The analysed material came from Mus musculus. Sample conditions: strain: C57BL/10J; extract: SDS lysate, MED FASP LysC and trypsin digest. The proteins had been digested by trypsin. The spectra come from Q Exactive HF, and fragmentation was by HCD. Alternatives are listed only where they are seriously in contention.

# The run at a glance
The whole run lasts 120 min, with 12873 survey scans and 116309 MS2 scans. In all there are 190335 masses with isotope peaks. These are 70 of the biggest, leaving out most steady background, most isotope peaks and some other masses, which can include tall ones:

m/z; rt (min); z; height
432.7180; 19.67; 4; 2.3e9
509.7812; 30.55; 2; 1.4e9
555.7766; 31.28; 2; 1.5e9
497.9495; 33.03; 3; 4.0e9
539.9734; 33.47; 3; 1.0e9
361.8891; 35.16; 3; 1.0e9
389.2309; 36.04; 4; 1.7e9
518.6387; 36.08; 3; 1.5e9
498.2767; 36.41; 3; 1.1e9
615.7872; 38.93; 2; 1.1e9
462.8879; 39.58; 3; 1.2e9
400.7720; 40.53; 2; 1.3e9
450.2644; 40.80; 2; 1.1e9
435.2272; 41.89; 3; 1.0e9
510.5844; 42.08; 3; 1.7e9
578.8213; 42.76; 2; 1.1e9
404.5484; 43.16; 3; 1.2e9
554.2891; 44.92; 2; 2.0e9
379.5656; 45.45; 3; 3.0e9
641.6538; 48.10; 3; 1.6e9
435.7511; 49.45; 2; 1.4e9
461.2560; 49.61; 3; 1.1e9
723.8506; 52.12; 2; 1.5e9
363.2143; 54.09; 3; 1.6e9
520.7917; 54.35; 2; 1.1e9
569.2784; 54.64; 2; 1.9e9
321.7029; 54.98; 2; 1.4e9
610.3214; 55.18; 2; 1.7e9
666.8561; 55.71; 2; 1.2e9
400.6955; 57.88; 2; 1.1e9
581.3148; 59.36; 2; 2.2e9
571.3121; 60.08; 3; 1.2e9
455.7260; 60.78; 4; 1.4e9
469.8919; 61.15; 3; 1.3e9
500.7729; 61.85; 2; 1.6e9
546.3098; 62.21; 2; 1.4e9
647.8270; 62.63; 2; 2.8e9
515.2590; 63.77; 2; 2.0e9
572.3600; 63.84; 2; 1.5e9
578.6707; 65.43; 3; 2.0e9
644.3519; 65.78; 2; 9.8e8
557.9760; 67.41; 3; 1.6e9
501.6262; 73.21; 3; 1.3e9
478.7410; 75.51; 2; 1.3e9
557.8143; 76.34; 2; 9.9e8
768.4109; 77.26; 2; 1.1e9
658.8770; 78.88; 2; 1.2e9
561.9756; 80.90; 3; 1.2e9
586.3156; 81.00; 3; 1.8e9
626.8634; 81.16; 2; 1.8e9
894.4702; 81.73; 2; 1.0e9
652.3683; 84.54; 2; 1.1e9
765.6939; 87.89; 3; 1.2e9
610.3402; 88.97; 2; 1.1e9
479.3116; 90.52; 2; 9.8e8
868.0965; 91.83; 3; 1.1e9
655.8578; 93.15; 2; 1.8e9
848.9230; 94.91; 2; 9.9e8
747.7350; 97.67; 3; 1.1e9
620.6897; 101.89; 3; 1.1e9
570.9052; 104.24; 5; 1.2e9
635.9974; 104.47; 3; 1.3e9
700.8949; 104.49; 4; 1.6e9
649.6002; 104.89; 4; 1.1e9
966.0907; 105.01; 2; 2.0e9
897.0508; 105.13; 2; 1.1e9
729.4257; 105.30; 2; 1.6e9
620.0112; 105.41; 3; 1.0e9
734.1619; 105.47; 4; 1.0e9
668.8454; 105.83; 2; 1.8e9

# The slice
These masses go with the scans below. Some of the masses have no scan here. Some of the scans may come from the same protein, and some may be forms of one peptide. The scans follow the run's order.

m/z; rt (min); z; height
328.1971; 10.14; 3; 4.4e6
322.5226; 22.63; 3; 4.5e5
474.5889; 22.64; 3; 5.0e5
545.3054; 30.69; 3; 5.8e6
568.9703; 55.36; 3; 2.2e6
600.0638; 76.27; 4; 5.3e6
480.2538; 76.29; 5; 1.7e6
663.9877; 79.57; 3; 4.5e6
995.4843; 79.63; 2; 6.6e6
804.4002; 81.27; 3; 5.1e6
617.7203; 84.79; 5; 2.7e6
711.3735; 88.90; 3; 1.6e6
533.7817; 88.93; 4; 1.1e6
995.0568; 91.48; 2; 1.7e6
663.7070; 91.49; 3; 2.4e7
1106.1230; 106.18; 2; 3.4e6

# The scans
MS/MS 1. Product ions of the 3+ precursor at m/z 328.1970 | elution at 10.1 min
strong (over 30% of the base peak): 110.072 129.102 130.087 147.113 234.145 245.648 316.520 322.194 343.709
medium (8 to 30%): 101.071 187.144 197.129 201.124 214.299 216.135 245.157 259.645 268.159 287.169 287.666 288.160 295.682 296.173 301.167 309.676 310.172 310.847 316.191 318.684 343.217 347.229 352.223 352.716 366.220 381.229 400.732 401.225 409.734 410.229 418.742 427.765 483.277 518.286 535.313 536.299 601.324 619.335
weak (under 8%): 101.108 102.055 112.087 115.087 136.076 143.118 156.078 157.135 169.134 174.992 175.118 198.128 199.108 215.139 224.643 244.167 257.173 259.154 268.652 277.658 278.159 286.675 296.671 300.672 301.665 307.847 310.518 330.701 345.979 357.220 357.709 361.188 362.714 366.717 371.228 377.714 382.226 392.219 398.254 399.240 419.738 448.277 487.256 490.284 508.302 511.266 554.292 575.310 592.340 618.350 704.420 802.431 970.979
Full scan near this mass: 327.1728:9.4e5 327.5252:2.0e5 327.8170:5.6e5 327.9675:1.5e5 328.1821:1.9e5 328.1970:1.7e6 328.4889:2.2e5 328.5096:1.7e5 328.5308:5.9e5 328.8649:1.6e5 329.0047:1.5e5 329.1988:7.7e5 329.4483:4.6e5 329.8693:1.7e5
Fragment matches:
147.113	y1 +K
234.145	y2 +S
347.229	y3 +I
448.277	y4 +T
224.643	y4^2
371.228	y6^2 +RH
427.765	y7^2 +L
398.254	b3 +QLR
535.313	b4 +H
268.159	b4^2
318.684	b5^2 +T
418.742	b7^2 +IS
129.102	y1-H2O
130.087	y1-NH3
216.135	y2-H2O
362.714	y6-NH3^2
381.229	b3-NH3
518.286	b4-NH3
259.154	b4-H2O^2
259.645	b4-NH3^2
618.350	b5-H2O
619.335	b5-NH3
309.676	b5-H2O^2
310.172	b5-NH3^2
366.220	b6-H2O^2
366.717	b6-NH3^2
409.734	b7-H2O^2
410.229	b7-NH3^2
101.071	a1
322.194	precursor-H2O^3
187.144	internal TI-CO
197.129	internal TI-H2O
201.124	internal IS
215.139	internal TI
508.302	internal LRHT
101.108	Imm-K
110.072	Imm-H
112.087	Imm-R-NH3
Suggested sequence: QLRHTISK (highly likely)
Source protein: Isovaleryl-CoA dehydrogenase, mitochondrial (Ivd, Q9JHI5)

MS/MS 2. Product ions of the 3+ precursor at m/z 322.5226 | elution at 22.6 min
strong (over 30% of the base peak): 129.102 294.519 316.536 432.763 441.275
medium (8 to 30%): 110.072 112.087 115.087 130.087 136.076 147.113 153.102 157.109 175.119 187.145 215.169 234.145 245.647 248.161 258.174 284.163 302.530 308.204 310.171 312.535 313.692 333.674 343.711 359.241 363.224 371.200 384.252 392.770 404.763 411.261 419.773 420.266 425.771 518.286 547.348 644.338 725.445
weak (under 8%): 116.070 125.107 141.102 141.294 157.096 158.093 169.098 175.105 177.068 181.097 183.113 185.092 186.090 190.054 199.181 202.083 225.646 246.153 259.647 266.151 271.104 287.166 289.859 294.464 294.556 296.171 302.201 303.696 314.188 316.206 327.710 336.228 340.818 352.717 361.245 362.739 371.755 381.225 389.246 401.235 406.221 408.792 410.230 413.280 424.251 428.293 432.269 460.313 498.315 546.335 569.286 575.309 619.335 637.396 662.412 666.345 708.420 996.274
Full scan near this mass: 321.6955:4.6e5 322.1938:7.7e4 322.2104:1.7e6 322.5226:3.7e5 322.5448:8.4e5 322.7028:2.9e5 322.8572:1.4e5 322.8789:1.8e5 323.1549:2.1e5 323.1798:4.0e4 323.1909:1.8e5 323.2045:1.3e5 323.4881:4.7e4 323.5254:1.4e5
Relative to scan 1, the neutral mass is about 17.02 Da lighter. The peaks in common include scan 1's y1 and y2. Shifted by that mass, divided by the ion's charge: scan 1's b3 to 381.225, b4 to 518.286, b4^2 to 259.647, b5^2 to 310.171, b7^2 to 410.230.
Fragment matches:
147.113	y1 +K
234.145	y2 +S
381.225	b3 +[-17.0265]-QLR
518.286	b4 +H
259.647	b4^2
619.335	b5 +T
310.171	b5^2
410.230	b7^2 +IS
129.102	y1-H2O
130.087	y1-NH3
110.072	Imm-H
112.087	Imm-R-NH3
Suggested sequence: [-17.0265]-QLRHTISK (highly likely)
Source protein: Isovaleryl-CoA dehydrogenase, mitochondrial (Ivd, Q9JHI5)

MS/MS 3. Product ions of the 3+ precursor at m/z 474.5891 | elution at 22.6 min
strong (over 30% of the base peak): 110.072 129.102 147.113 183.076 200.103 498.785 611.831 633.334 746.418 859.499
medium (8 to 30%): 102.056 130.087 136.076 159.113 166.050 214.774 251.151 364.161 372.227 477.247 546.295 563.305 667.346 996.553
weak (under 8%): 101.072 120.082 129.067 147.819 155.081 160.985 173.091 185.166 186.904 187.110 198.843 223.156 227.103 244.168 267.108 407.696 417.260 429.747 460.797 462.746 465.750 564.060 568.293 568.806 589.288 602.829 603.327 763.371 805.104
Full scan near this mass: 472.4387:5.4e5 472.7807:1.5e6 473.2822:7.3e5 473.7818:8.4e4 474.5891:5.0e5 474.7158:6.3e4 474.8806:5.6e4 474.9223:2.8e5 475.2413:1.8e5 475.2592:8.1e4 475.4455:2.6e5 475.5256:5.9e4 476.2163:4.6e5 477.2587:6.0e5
Fragment matches:
147.113	y1 +K
417.260	y4 +GRG
546.295	y5 +E
633.334	y6 +S
746.418	y7 +I
859.499	y8 +I
996.553	y9 +H
498.785	y9^2
563.305	y10^2 +E
611.831	y11^2 +P
200.103	b2 +AQ
129.102	y1-H2O
130.087	y1-NH3
187.110	y2-NH3
602.829	y11-H2O^2
603.327	y11-NH3^2
667.346	y12-NH3^2
183.076	b2-NH3
223.156	internal HI-CO
227.103	internal PE
251.151	internal HI
267.108	internal EH
364.161	internal PEH
477.247	internal PEHI
101.072	Imm-Q
102.056	Imm-E
110.072	Imm-H
Suggested sequence: AQPEHIISEGRGK (almost certain)
Source protein: 3-mercaptopyruvate sulfurtransferase (Mpst, Q99J99)

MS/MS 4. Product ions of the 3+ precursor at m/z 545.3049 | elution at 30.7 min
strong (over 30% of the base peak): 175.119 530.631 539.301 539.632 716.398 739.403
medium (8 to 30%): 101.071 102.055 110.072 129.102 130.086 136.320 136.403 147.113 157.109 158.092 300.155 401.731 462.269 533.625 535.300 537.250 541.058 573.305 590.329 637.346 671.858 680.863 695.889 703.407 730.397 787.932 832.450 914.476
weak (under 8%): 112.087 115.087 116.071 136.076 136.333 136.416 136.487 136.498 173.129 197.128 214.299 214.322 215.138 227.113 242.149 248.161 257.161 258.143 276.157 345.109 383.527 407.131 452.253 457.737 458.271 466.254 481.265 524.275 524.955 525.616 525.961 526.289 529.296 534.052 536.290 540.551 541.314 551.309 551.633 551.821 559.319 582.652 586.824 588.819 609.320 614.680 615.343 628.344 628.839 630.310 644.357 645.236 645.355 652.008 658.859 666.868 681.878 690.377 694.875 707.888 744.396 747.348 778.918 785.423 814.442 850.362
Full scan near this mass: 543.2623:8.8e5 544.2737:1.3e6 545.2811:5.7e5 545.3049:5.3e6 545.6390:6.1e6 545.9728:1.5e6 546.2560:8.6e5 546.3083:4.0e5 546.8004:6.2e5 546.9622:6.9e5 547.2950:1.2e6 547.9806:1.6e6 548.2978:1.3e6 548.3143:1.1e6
Fragment matches:
175.119	y1 +R
462.269	y4 +TSV
590.329	y5 +Q
703.407	y6 +I
832.450	y7 +E
588.819	y10^2 +TSR
645.355	y11^2 +I
695.889	y12^2 +T
739.403	y13^2 +S
458.271	b4
559.319	b5 +T
401.731	b7^2 +SR
466.254	b8^2 +E
586.824	b10^2 +IQ
637.346	b11^2 +T
680.863	b12^2 +S
730.397	b13^2 +V
157.109	y1-H2O
158.092	y1-NH3
257.161	y2-NH3
573.305	y5-NH3
814.442	y7-H2O
529.296	y9-H2O^2
227.113	b2-NH3
541.314	b5-H2O
628.344	b6-H2O
785.423	b7-NH3
914.476	b8-NH3
457.737	b8-NH3^2
628.839	b11-NH3^2
671.858	b12-H2O^2
539.301	precursor-H2O^3
539.632	precursor-NH3^3
197.128	internal TI-H2O
215.138	internal TI
242.149	internal IQ
101.071	Imm-Q
102.055	Imm-E
112.087	Imm-R-NH3
Suggested sequence: RSTITSREIQTSVR (almost certain)
Source protein: Histone H2B type 2-E (H2bc21, Q64524)

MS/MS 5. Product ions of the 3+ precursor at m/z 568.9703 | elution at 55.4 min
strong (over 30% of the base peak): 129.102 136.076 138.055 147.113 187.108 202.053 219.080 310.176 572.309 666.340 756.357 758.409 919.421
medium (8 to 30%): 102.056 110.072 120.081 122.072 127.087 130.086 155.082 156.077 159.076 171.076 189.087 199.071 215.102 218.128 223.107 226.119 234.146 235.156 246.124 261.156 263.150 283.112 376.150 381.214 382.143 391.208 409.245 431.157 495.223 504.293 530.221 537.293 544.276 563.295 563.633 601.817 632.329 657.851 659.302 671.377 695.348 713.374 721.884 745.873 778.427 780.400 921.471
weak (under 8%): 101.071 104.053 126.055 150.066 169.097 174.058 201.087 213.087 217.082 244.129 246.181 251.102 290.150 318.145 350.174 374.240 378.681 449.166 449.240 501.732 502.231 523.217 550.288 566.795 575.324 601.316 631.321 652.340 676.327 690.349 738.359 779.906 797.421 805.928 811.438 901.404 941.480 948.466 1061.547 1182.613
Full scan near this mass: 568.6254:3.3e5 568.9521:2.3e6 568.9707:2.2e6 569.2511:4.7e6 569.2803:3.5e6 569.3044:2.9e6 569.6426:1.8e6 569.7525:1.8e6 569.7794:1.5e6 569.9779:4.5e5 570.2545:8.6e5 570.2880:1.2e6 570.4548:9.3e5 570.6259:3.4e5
Fragment matches:
147.113	y1 +K
261.156	y2 +N
310.176	y5^2 +TEK
1061.547	y9
566.795	y10^2 +A
572.309	b6
129.102	y1-H2O
130.086	y1-NH3
244.129	y2-NH3
713.374	b14-H2O^2
102.056	a1
101.071	Imm-Q
Suggested sequence: ELKSGGANTQVTEKNK with an M+1 precursor (less likely)
Source protein: E3 ubiquitin-protein ligase HECW1 (Hecw1, Q8K4P8), if the peptide is right

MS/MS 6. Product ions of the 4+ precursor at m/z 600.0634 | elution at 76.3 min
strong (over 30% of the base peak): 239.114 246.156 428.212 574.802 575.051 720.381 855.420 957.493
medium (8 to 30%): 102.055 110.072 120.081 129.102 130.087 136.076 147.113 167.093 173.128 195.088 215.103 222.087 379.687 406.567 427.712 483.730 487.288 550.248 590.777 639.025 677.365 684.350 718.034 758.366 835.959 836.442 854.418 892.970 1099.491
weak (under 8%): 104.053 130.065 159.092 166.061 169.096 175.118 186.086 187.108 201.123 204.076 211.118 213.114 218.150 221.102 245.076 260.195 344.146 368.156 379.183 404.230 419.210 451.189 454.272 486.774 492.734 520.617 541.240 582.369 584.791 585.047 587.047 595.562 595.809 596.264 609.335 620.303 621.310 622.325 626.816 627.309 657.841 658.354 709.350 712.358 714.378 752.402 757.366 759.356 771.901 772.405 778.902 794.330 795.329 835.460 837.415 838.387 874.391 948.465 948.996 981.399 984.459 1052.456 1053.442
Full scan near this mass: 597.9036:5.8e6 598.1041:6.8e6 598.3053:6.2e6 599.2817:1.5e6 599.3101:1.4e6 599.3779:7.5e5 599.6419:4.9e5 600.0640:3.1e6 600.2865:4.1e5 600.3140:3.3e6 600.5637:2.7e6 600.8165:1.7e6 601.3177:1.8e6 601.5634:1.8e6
Fragment matches:
175.118	y1 +R
246.156	y2 +A
406.567	y10^3
520.617	y13^3 +NLD
639.025	y16^3 +ILE
677.365	y17^3 +D
720.381	y18^3 +E
574.802	y19^4 +H
239.114	b2 +TH
368.156	b3 +E
596.264	b5 +DI
709.350	b6 +L
838.387	b7 +E
590.777	b10^2 +NLD
718.034	b18^3
486.774	y8-H2O^2
658.354	y11-NH3^2
771.901	y13-NH3^2
836.442	y14-NH3^2
892.970	y15-NH3^2
221.102	b2-H2O
211.118	a2
595.562	precursor-H2O^4
595.809	precursor-NH3^4
102.055	Imm-E
110.072	Imm-H
120.081	Imm-F
575.051	y19^4 M+1
772.405	y13-NH3^2 M+1
Suggested sequence: THEDILENLDARRFQVVDAR (highly likely)
Source protein: 3-mercaptopyruvate sulfurtransferase (Mpst, Q99J99)

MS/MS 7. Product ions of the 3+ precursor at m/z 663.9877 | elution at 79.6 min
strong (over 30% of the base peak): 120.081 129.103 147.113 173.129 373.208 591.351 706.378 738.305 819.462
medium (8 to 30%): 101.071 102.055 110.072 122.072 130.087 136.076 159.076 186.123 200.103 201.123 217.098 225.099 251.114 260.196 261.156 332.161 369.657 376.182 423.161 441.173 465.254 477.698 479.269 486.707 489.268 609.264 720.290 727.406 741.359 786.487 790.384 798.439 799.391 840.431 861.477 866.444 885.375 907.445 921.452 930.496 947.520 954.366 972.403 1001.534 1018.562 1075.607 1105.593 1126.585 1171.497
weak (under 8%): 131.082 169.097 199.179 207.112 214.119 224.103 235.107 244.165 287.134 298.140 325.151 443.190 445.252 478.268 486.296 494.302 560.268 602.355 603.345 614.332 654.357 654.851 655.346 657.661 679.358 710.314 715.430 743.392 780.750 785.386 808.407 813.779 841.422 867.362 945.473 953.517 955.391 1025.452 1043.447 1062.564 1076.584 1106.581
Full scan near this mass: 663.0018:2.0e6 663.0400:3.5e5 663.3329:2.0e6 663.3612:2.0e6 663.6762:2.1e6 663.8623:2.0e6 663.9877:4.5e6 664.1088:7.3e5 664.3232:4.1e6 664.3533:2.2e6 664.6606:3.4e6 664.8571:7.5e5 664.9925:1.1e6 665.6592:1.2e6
Fragment matches:
147.113	y1 +K
260.196	y2 +I
494.302	y4 +SF
591.351	y5 +P
706.378	y6 +D
819.462	y7 +L
947.520	y8 +Q
1018.562	y9 +A
1105.593	y10 +S
225.099	b2 +SH
441.173	b4 +SE
609.264	b6 +PA
738.305	b7 +E
369.657	b7^2
885.375	b8 +F
443.190	b8^2
972.403	b9 +S
486.707	b9^2
1043.447	b10 +A
1171.497	b11 +Q
129.103	y1-H2O
130.087	y1-NH3
930.496	y8-NH3
465.254	y8-H2O^2
1001.534	y9-NH3
423.161	b4-H2O
720.290	b7-H2O
867.362	b8-H2O
477.698	b9-H2O^2
710.314	a7
131.082	internal SA-CO
159.076	internal SA
169.097	internal PA
200.103	internal AQ
207.112	internal FS-CO
217.098	internal FS-H2O
235.107	internal FS
287.134	internal SAQ
298.140	internal EPA
332.161	internal PSF
101.071	Imm-Q
102.055	Imm-E
110.072	Imm-H
120.081	Imm-F
Suggested sequence: SHSEPAEFSAQLDPSFIK (highly likely)
Source protein: 3-mercaptopyruvate sulfurtransferase (Mpst, Q99J99)

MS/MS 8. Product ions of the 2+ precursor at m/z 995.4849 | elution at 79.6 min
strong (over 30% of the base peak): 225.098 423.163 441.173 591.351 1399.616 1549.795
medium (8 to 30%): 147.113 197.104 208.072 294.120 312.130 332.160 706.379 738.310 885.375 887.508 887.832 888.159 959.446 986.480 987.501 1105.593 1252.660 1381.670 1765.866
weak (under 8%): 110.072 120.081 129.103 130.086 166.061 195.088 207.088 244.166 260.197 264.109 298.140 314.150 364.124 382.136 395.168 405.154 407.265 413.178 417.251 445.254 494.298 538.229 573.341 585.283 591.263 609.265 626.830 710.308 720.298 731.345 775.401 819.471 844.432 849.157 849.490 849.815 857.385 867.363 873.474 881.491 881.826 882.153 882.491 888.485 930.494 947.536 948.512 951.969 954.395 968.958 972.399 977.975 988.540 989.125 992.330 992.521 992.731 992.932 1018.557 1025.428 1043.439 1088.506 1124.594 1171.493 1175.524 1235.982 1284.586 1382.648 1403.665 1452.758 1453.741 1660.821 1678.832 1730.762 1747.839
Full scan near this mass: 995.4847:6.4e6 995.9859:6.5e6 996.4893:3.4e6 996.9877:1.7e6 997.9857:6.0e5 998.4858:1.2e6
Same neutral mass as scan 7, in a different charge state and at about the same time. Recurring here: that scan's y1, y2, y4, y5, y6, y7, y9 and y10.
Fragment matches:
147.113	y1 +K
260.197	y2 +I
407.265	y3 +F
494.298	y4 +S
591.351	y5 +P
706.379	y6 +D
819.471	y7 +L
1018.557	y9 +AQ
1105.593	y10 +S
1252.660	y11 +F
626.830	y11^2
1549.795	y14 +PAE
775.401	y14^2
1678.832	y15 +E
1765.866	y16 +S
951.969	y17^2 +H
225.098	b2 +SH
312.130	b3 +S
441.173	b4 +E
538.229	b5 +P
609.265	b6 +A
738.310	b7 +E
885.375	b8 +F
972.399	b9 +S
1043.439	b10 +A
1171.493	b11 +Q
1284.586	b12 +L
1399.616	b13 +D
1730.762	b16 +PSF
129.103	y1-H2O
130.086	y1-NH3
573.341	y5-H2O
930.494	y8-NH3
1660.821	y15-H2O
1747.839	y16-H2O
207.088	b2-H2O
294.120	b3-H2O
423.163	b4-H2O
720.298	b7-H2O
867.363	b8-H2O
954.395	b9-H2O
1025.428	b10-H2O
857.385	b16-NH3^2
197.104	a2
413.178	a4
710.308	a7
986.480	precursor-H2O^2
298.140	internal EPA
314.150	internal PSF-H2O
332.160	internal PSF
110.072	Imm-H
120.081	Imm-F
Suggested sequence: SHSEPAEFSAQLDPSFIK (almost certain)
Source protein: 3-mercaptopyruvate sulfurtransferase (Mpst, Q99J99)

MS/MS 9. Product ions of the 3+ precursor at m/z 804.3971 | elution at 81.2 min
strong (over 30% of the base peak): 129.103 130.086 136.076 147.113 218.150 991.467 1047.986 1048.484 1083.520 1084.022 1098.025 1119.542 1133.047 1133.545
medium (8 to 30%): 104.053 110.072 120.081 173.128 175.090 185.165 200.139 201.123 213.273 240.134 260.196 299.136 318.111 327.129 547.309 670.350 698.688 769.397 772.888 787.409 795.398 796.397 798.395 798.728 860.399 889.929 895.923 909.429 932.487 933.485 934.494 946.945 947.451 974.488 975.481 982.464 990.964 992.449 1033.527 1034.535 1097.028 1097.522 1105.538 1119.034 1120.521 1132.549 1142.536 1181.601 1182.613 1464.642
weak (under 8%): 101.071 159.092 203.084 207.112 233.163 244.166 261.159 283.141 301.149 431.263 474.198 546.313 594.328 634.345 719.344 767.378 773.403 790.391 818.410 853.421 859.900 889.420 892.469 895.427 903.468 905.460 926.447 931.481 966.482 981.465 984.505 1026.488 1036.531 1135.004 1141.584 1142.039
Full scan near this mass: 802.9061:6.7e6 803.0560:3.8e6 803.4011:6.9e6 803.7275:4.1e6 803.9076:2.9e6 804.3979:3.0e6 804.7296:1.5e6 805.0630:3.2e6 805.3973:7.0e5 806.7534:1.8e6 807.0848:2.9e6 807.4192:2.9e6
Fragment matches:
147.113	y1 +K
218.150	y2 +A
431.263	y4 +NV
594.328	y5 +Y
984.505	y8 +QYV
203.084	b2 +MA
318.111	b3 +D
982.464	b8
859.900	b14^2
909.429	b15^2 +V
990.964	b16^2 +Y
1047.986	b17^2 +N
1097.522	b18^2 +V
1133.047	b19^2 +A
129.103	y1-H2O
130.086	y1-NH3
200.139	y2-H2O
201.123	y2-NH3
175.090	a2
798.395	precursor-H2O^3
798.728	precursor-NH3^3
101.071	Imm-Q
104.053	Imm-M
136.076	Imm-Y
991.467	b16^2 M+1
1048.484	b17^2 M+1
1098.025	b18^2 M+1
1133.545	b19^2 M+1
Suggested sequence: MADMYTRLMASRQYVYNVAK (almost certain)
Source protein: Isovaleryl-CoA dehydrogenase, mitochondrial (Ivd, Q9JHI5)

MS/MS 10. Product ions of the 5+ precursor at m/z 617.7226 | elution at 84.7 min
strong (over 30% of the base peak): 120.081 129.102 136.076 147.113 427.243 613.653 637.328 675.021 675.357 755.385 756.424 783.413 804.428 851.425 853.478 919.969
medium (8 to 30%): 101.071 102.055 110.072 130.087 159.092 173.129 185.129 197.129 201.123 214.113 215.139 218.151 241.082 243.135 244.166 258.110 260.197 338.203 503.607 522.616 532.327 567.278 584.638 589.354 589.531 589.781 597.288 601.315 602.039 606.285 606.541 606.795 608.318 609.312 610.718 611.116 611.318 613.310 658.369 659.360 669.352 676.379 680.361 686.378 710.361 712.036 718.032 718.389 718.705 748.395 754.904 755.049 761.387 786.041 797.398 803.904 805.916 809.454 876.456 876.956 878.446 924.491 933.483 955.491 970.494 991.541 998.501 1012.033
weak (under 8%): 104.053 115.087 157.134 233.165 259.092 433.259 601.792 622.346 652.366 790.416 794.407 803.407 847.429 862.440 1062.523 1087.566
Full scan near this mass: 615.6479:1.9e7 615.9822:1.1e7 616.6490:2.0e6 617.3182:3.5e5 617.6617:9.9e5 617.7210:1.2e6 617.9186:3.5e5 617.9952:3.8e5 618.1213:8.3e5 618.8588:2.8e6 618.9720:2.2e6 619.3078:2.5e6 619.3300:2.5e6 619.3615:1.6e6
Fragment matches:
147.113	y1 +K
218.151	y2 +A
686.378	y12^2
754.904	y13^2 +H
503.607	y13^3
783.413	y14^2 +G
522.616	y14^3
876.456	y15^2 +W
584.638	y15^3
919.969	y16^2 +S
613.653	y16^3
955.491	y17^2 +A
637.328	y17^3
1012.033	y18^2 +L
675.021	y18^3
718.032	y19^3 +E
433.259	b3 +YRL
532.327	b4 +V
589.354	b5 +G
676.379	b6 +S
933.483	b8 +QE
1062.523	b9 +E
129.102	y1-H2O
130.087	y1-NH3
201.123	y2-NH3
658.369	b6-H2O
659.360	b6-NH3
258.110	internal AGE
101.071	Imm-Q
102.055	Imm-E
110.072	Imm-H
136.076	Imm-Y
159.092	Imm-W
675.357	y18^3 M+1
876.956	y15^2 M+1
Suggested sequence: YRLVGSQEELASWGHEYVRHLAGEVAK (almost certain)
Source protein: 26S proteasome non-ATPase regulatory subunit 2 (Psmd2, Q8VDM4)

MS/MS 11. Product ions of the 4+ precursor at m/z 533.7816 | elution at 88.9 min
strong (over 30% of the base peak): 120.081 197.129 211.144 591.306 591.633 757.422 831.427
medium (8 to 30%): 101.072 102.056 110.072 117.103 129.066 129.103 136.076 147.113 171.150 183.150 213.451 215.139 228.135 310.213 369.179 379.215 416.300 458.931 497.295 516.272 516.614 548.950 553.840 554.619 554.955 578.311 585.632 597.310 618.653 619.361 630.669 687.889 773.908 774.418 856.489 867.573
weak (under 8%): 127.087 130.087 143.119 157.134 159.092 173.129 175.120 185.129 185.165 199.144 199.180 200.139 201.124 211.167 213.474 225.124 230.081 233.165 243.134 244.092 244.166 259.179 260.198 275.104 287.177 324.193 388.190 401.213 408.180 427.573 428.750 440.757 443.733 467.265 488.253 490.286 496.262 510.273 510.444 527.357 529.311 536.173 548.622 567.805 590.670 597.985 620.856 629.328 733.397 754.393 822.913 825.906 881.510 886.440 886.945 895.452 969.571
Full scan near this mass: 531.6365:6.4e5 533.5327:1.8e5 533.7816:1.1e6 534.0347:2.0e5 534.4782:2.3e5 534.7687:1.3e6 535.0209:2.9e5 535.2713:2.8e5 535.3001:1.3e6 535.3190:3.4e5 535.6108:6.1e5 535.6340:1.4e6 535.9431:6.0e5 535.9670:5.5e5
Fragment matches:
175.120	y1 +R
510.273	y4 +STF
440.757	y7^2 +RTL
497.295	y8^2 +I
553.840	y9^2 +I
619.361	y10^2 +M
687.889	y11^2 +H
458.931	y11^3
773.908	y13^2 +GD
516.272	y13^3
831.427	y14^2 +D
554.619	y14^3
895.452	y15^2 +Q
597.310	y15^3
243.134	b2 +EI
822.913	y14-NH3^2
886.440	y15-H2O^2
886.945	y15-NH3^2
225.124	b2-H2O
324.193	b3-H2O
102.056	a1
215.139	a2
101.072	Imm-Q
110.072	Imm-H
120.081	Imm-F
554.955	y14^3 M+1
Suggested sequence: EIVQDGDHMIIRTLSTFR with an M+1 precursor (almost certain)
Source protein: Retinol-binding protein 1 (Rbp1, Q00915)

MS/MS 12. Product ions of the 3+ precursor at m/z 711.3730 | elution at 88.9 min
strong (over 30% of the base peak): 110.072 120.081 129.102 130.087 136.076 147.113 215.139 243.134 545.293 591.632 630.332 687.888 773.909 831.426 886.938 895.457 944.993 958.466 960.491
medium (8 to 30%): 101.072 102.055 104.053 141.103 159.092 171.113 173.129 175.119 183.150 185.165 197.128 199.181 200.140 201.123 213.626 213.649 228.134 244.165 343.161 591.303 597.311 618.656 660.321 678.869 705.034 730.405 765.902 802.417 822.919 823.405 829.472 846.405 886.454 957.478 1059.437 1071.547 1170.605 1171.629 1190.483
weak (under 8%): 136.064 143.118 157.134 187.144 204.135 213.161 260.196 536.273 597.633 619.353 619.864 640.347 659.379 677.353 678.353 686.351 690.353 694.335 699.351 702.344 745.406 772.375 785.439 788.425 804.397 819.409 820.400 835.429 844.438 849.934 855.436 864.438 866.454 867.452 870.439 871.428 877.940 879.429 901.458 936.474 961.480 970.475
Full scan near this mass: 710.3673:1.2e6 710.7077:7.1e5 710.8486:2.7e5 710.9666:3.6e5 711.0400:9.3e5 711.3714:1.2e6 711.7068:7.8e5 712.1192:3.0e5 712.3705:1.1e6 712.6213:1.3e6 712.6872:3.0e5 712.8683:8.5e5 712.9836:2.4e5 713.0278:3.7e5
Fragment matches:
175.119	y1 +R
619.353	y10^2
687.888	y11^2 +H
745.406	y12^2 +D
773.909	y13^2 +G
831.426	y14^2 +D
895.457	y15^2 +Q
944.993	y16^2 +V
630.332	y16^3
243.134	b2 +EI
822.919	y14-NH3^2
886.454	y15-H2O^2
886.938	y15-NH3^2
936.474	y16-NH3^2
802.417	b14-H2O^2
970.475	b17-NH3^2
102.055	a1
215.139	a2
705.034	precursor-H2O^3
173.129	internal LS-CO
185.165	internal IV-CO
200.140	internal VQ-CO
201.123	internal LS
213.161	internal IV
228.134	internal VQ
343.161	internal VQD
101.072	Imm-Q
104.053	Imm-M
110.072	Imm-H
120.081	Imm-F
Suggested sequence: EIVQDGDHMIIRTLSTFR with an M+1 precursor (highly likely)
Source protein: Retinol-binding protein 1 (Rbp1, Q00915)

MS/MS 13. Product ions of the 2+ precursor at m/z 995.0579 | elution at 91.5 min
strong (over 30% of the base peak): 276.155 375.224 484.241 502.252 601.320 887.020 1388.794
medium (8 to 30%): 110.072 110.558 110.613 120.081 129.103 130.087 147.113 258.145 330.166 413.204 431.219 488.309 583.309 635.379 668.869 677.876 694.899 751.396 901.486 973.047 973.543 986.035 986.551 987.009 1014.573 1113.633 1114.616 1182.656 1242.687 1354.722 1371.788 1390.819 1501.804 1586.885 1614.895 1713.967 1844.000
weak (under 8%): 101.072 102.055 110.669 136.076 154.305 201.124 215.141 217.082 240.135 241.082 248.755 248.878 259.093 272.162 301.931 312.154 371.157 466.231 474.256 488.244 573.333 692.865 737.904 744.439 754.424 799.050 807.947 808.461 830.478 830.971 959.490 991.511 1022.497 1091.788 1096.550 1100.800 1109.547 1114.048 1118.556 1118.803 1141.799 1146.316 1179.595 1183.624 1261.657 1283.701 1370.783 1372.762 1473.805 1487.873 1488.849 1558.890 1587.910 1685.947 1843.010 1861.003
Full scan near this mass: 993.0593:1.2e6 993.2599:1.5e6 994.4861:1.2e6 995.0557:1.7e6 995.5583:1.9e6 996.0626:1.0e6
Fragment matches:
147.113	y1 +K
276.155	y2 +E
375.224	y3 +V
488.309	y4 +I
635.379	y5 +F
1388.794	y13
694.899	y13^2
1487.873	y14 +V
744.439	y14^2
1558.890	y15 +A
830.478	y16^2 +T
887.020	y17^2 +L
217.082	b2 +TD
330.166	b3 +L
431.219	b4 +T
502.252	b5 +A
601.320	b6 +V
1182.656	b12
1283.701	b13 +T
1354.722	b14 +A
677.876	b14^2
1501.804	b15 +F
751.396	b15^2
1614.895	b16 +I
807.947	b16^2
1713.967	b17 +V
1843.010	b18 +E
129.103	y1-H2O
130.087	y1-NH3
258.145	y2-H2O
1370.783	y13-H2O
1371.788	y13-NH3
312.154	b3-H2O
413.204	b4-H2O
484.241	b5-H2O
583.309	b6-H2O
668.869	b14-H2O^2
474.256	a5
1473.805	a15
1586.885	a16
986.551	precursor-NH3^2
215.141	internal LT
272.162	internal TAV
102.055	Imm-E
120.081	Imm-F
1844.000	b18 M+1
Suggested sequence: TDLTAVPASRGITAFIVEK (almost certain)
Source protein: Isovaleryl-CoA dehydrogenase, mitochondrial (Ivd, Q9JHI5)

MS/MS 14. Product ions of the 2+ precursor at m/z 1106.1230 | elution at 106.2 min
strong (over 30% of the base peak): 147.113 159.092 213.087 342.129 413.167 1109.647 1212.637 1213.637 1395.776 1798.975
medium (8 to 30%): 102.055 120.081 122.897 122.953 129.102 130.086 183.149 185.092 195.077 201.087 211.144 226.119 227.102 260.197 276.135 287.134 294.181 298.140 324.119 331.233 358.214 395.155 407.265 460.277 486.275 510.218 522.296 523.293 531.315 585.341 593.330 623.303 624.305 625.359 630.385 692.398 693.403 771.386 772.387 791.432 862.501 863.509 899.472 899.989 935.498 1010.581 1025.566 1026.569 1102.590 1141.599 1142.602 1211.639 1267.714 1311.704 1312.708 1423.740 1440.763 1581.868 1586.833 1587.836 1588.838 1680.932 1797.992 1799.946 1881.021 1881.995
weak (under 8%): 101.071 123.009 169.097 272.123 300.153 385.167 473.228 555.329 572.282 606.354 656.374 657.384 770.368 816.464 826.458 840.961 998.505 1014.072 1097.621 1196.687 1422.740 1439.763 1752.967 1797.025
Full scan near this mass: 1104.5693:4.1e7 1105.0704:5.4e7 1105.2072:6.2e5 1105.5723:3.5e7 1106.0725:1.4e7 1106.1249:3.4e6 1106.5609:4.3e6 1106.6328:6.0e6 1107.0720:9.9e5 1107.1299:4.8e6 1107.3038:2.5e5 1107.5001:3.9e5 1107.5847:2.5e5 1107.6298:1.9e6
Fragment matches:
147.113	y1 +K
260.197	y2 +L
331.233	y3 +A
460.277	y4 +E
531.315	y5 +A
630.385	y6 +V
816.464	y7 +W
1102.590	y10 +SAQ
693.403	y13^2 +ALV
1014.072	y18^2
185.092	b2 +[+42.0106]-AA
523.293	b5 +PQL
826.458	b7 +FR
1010.581	b9 +AL
1109.647	b10 +V
555.329	b10^2
1196.687	b11 +S
1267.714	b12 +A
1395.776	b13 +Q
1581.868	b14 +W
791.432	b14^2
1680.932	b15 +V
840.961	b15^2
1881.021	b17 +AE
129.102	y1-H2O
130.086	y1-NH3
625.359	b12-H2O^2
1097.621	precursor-NH3^2
272.123	internal AEA
287.134	internal SAQ
486.275	internal PQLF
101.071	Imm-Q
102.055	Imm-E
120.081	Imm-F
159.092	Imm-W
Suggested sequence: [+42.0106]-AAPQLFRALVSAQWVAEALK (almost certain)
Source protein: 3-mercaptopyruvate sulfurtransferase (Mpst, Q99J99)
Probable second peptide in the scan: DPEAPIFQVADYGIVADLFK, 2+, precursor 1104.57. Ions: b2 213.087, y2 294.181, b3 342.129, y3 407.265, b4 413.167, b5 510.218, y4 522.296, y5 593.330, b6 623.303, y6 692.398, b7 770.368, y8 862.501, y9 1025.566, y11 1211.639

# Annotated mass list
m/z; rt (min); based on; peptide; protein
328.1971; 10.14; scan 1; QLRHTISK; Ivd
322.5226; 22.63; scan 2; [-17.0265]-QLRHTISK; Ivd
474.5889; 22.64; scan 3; AQPEHIISEGRGK; Mpst
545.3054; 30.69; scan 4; RSTITSREIQTSVR; H2bc21
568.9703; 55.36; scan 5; ELKSGGANTQVTEKNK with an M+1 precursor (only a guess); Hecw1, if the peptide is right
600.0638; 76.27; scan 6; THEDILENLDARRFQVVDAR; Mpst
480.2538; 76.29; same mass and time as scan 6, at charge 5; THEDILENLDARRFQVVDAR; Mpst
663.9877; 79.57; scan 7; SHSEPAEFSAQLDPSFIK; Mpst
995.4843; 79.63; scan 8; SHSEPAEFSAQLDPSFIK; Mpst
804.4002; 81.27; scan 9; MADMYTRLMASRQYVYNVAK; Ivd
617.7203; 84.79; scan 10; YRLVGSQEELASWGHEYVRHLAGEVAK; Psmd2
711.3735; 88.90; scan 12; EIVQDGDHMIIRTLSTFR with an M+1 precursor; Rbp1
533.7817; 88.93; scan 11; EIVQDGDHMIIRTLSTFR with an M+1 precursor; Rbp1
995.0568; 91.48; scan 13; TDLTAVPASRGITAFIVEK; Ivd
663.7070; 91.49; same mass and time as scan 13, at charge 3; TDLTAVPASRGITAFIVEK; Ivd
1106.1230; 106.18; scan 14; [+42.0106]-AAPQLFRALVSAQWVAEALK; Mpst

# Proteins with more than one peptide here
- Scans 1, 2, 9 and 13: 3 peptides of Isovaleryl-CoA dehydrogenase, mitochondrial (Ivd, Q9JHI5). These scans cover residues 49-56, 212-230 and 327-346 of its 424 residues.
- Scans 3, 6, 7, 8 and 14: 4 peptides of 3-mercaptopyruvate sulfurtransferase (Mpst, Q99J99). These scans cover residues 2-21, 147-184 and 283-295 of its 297 residues.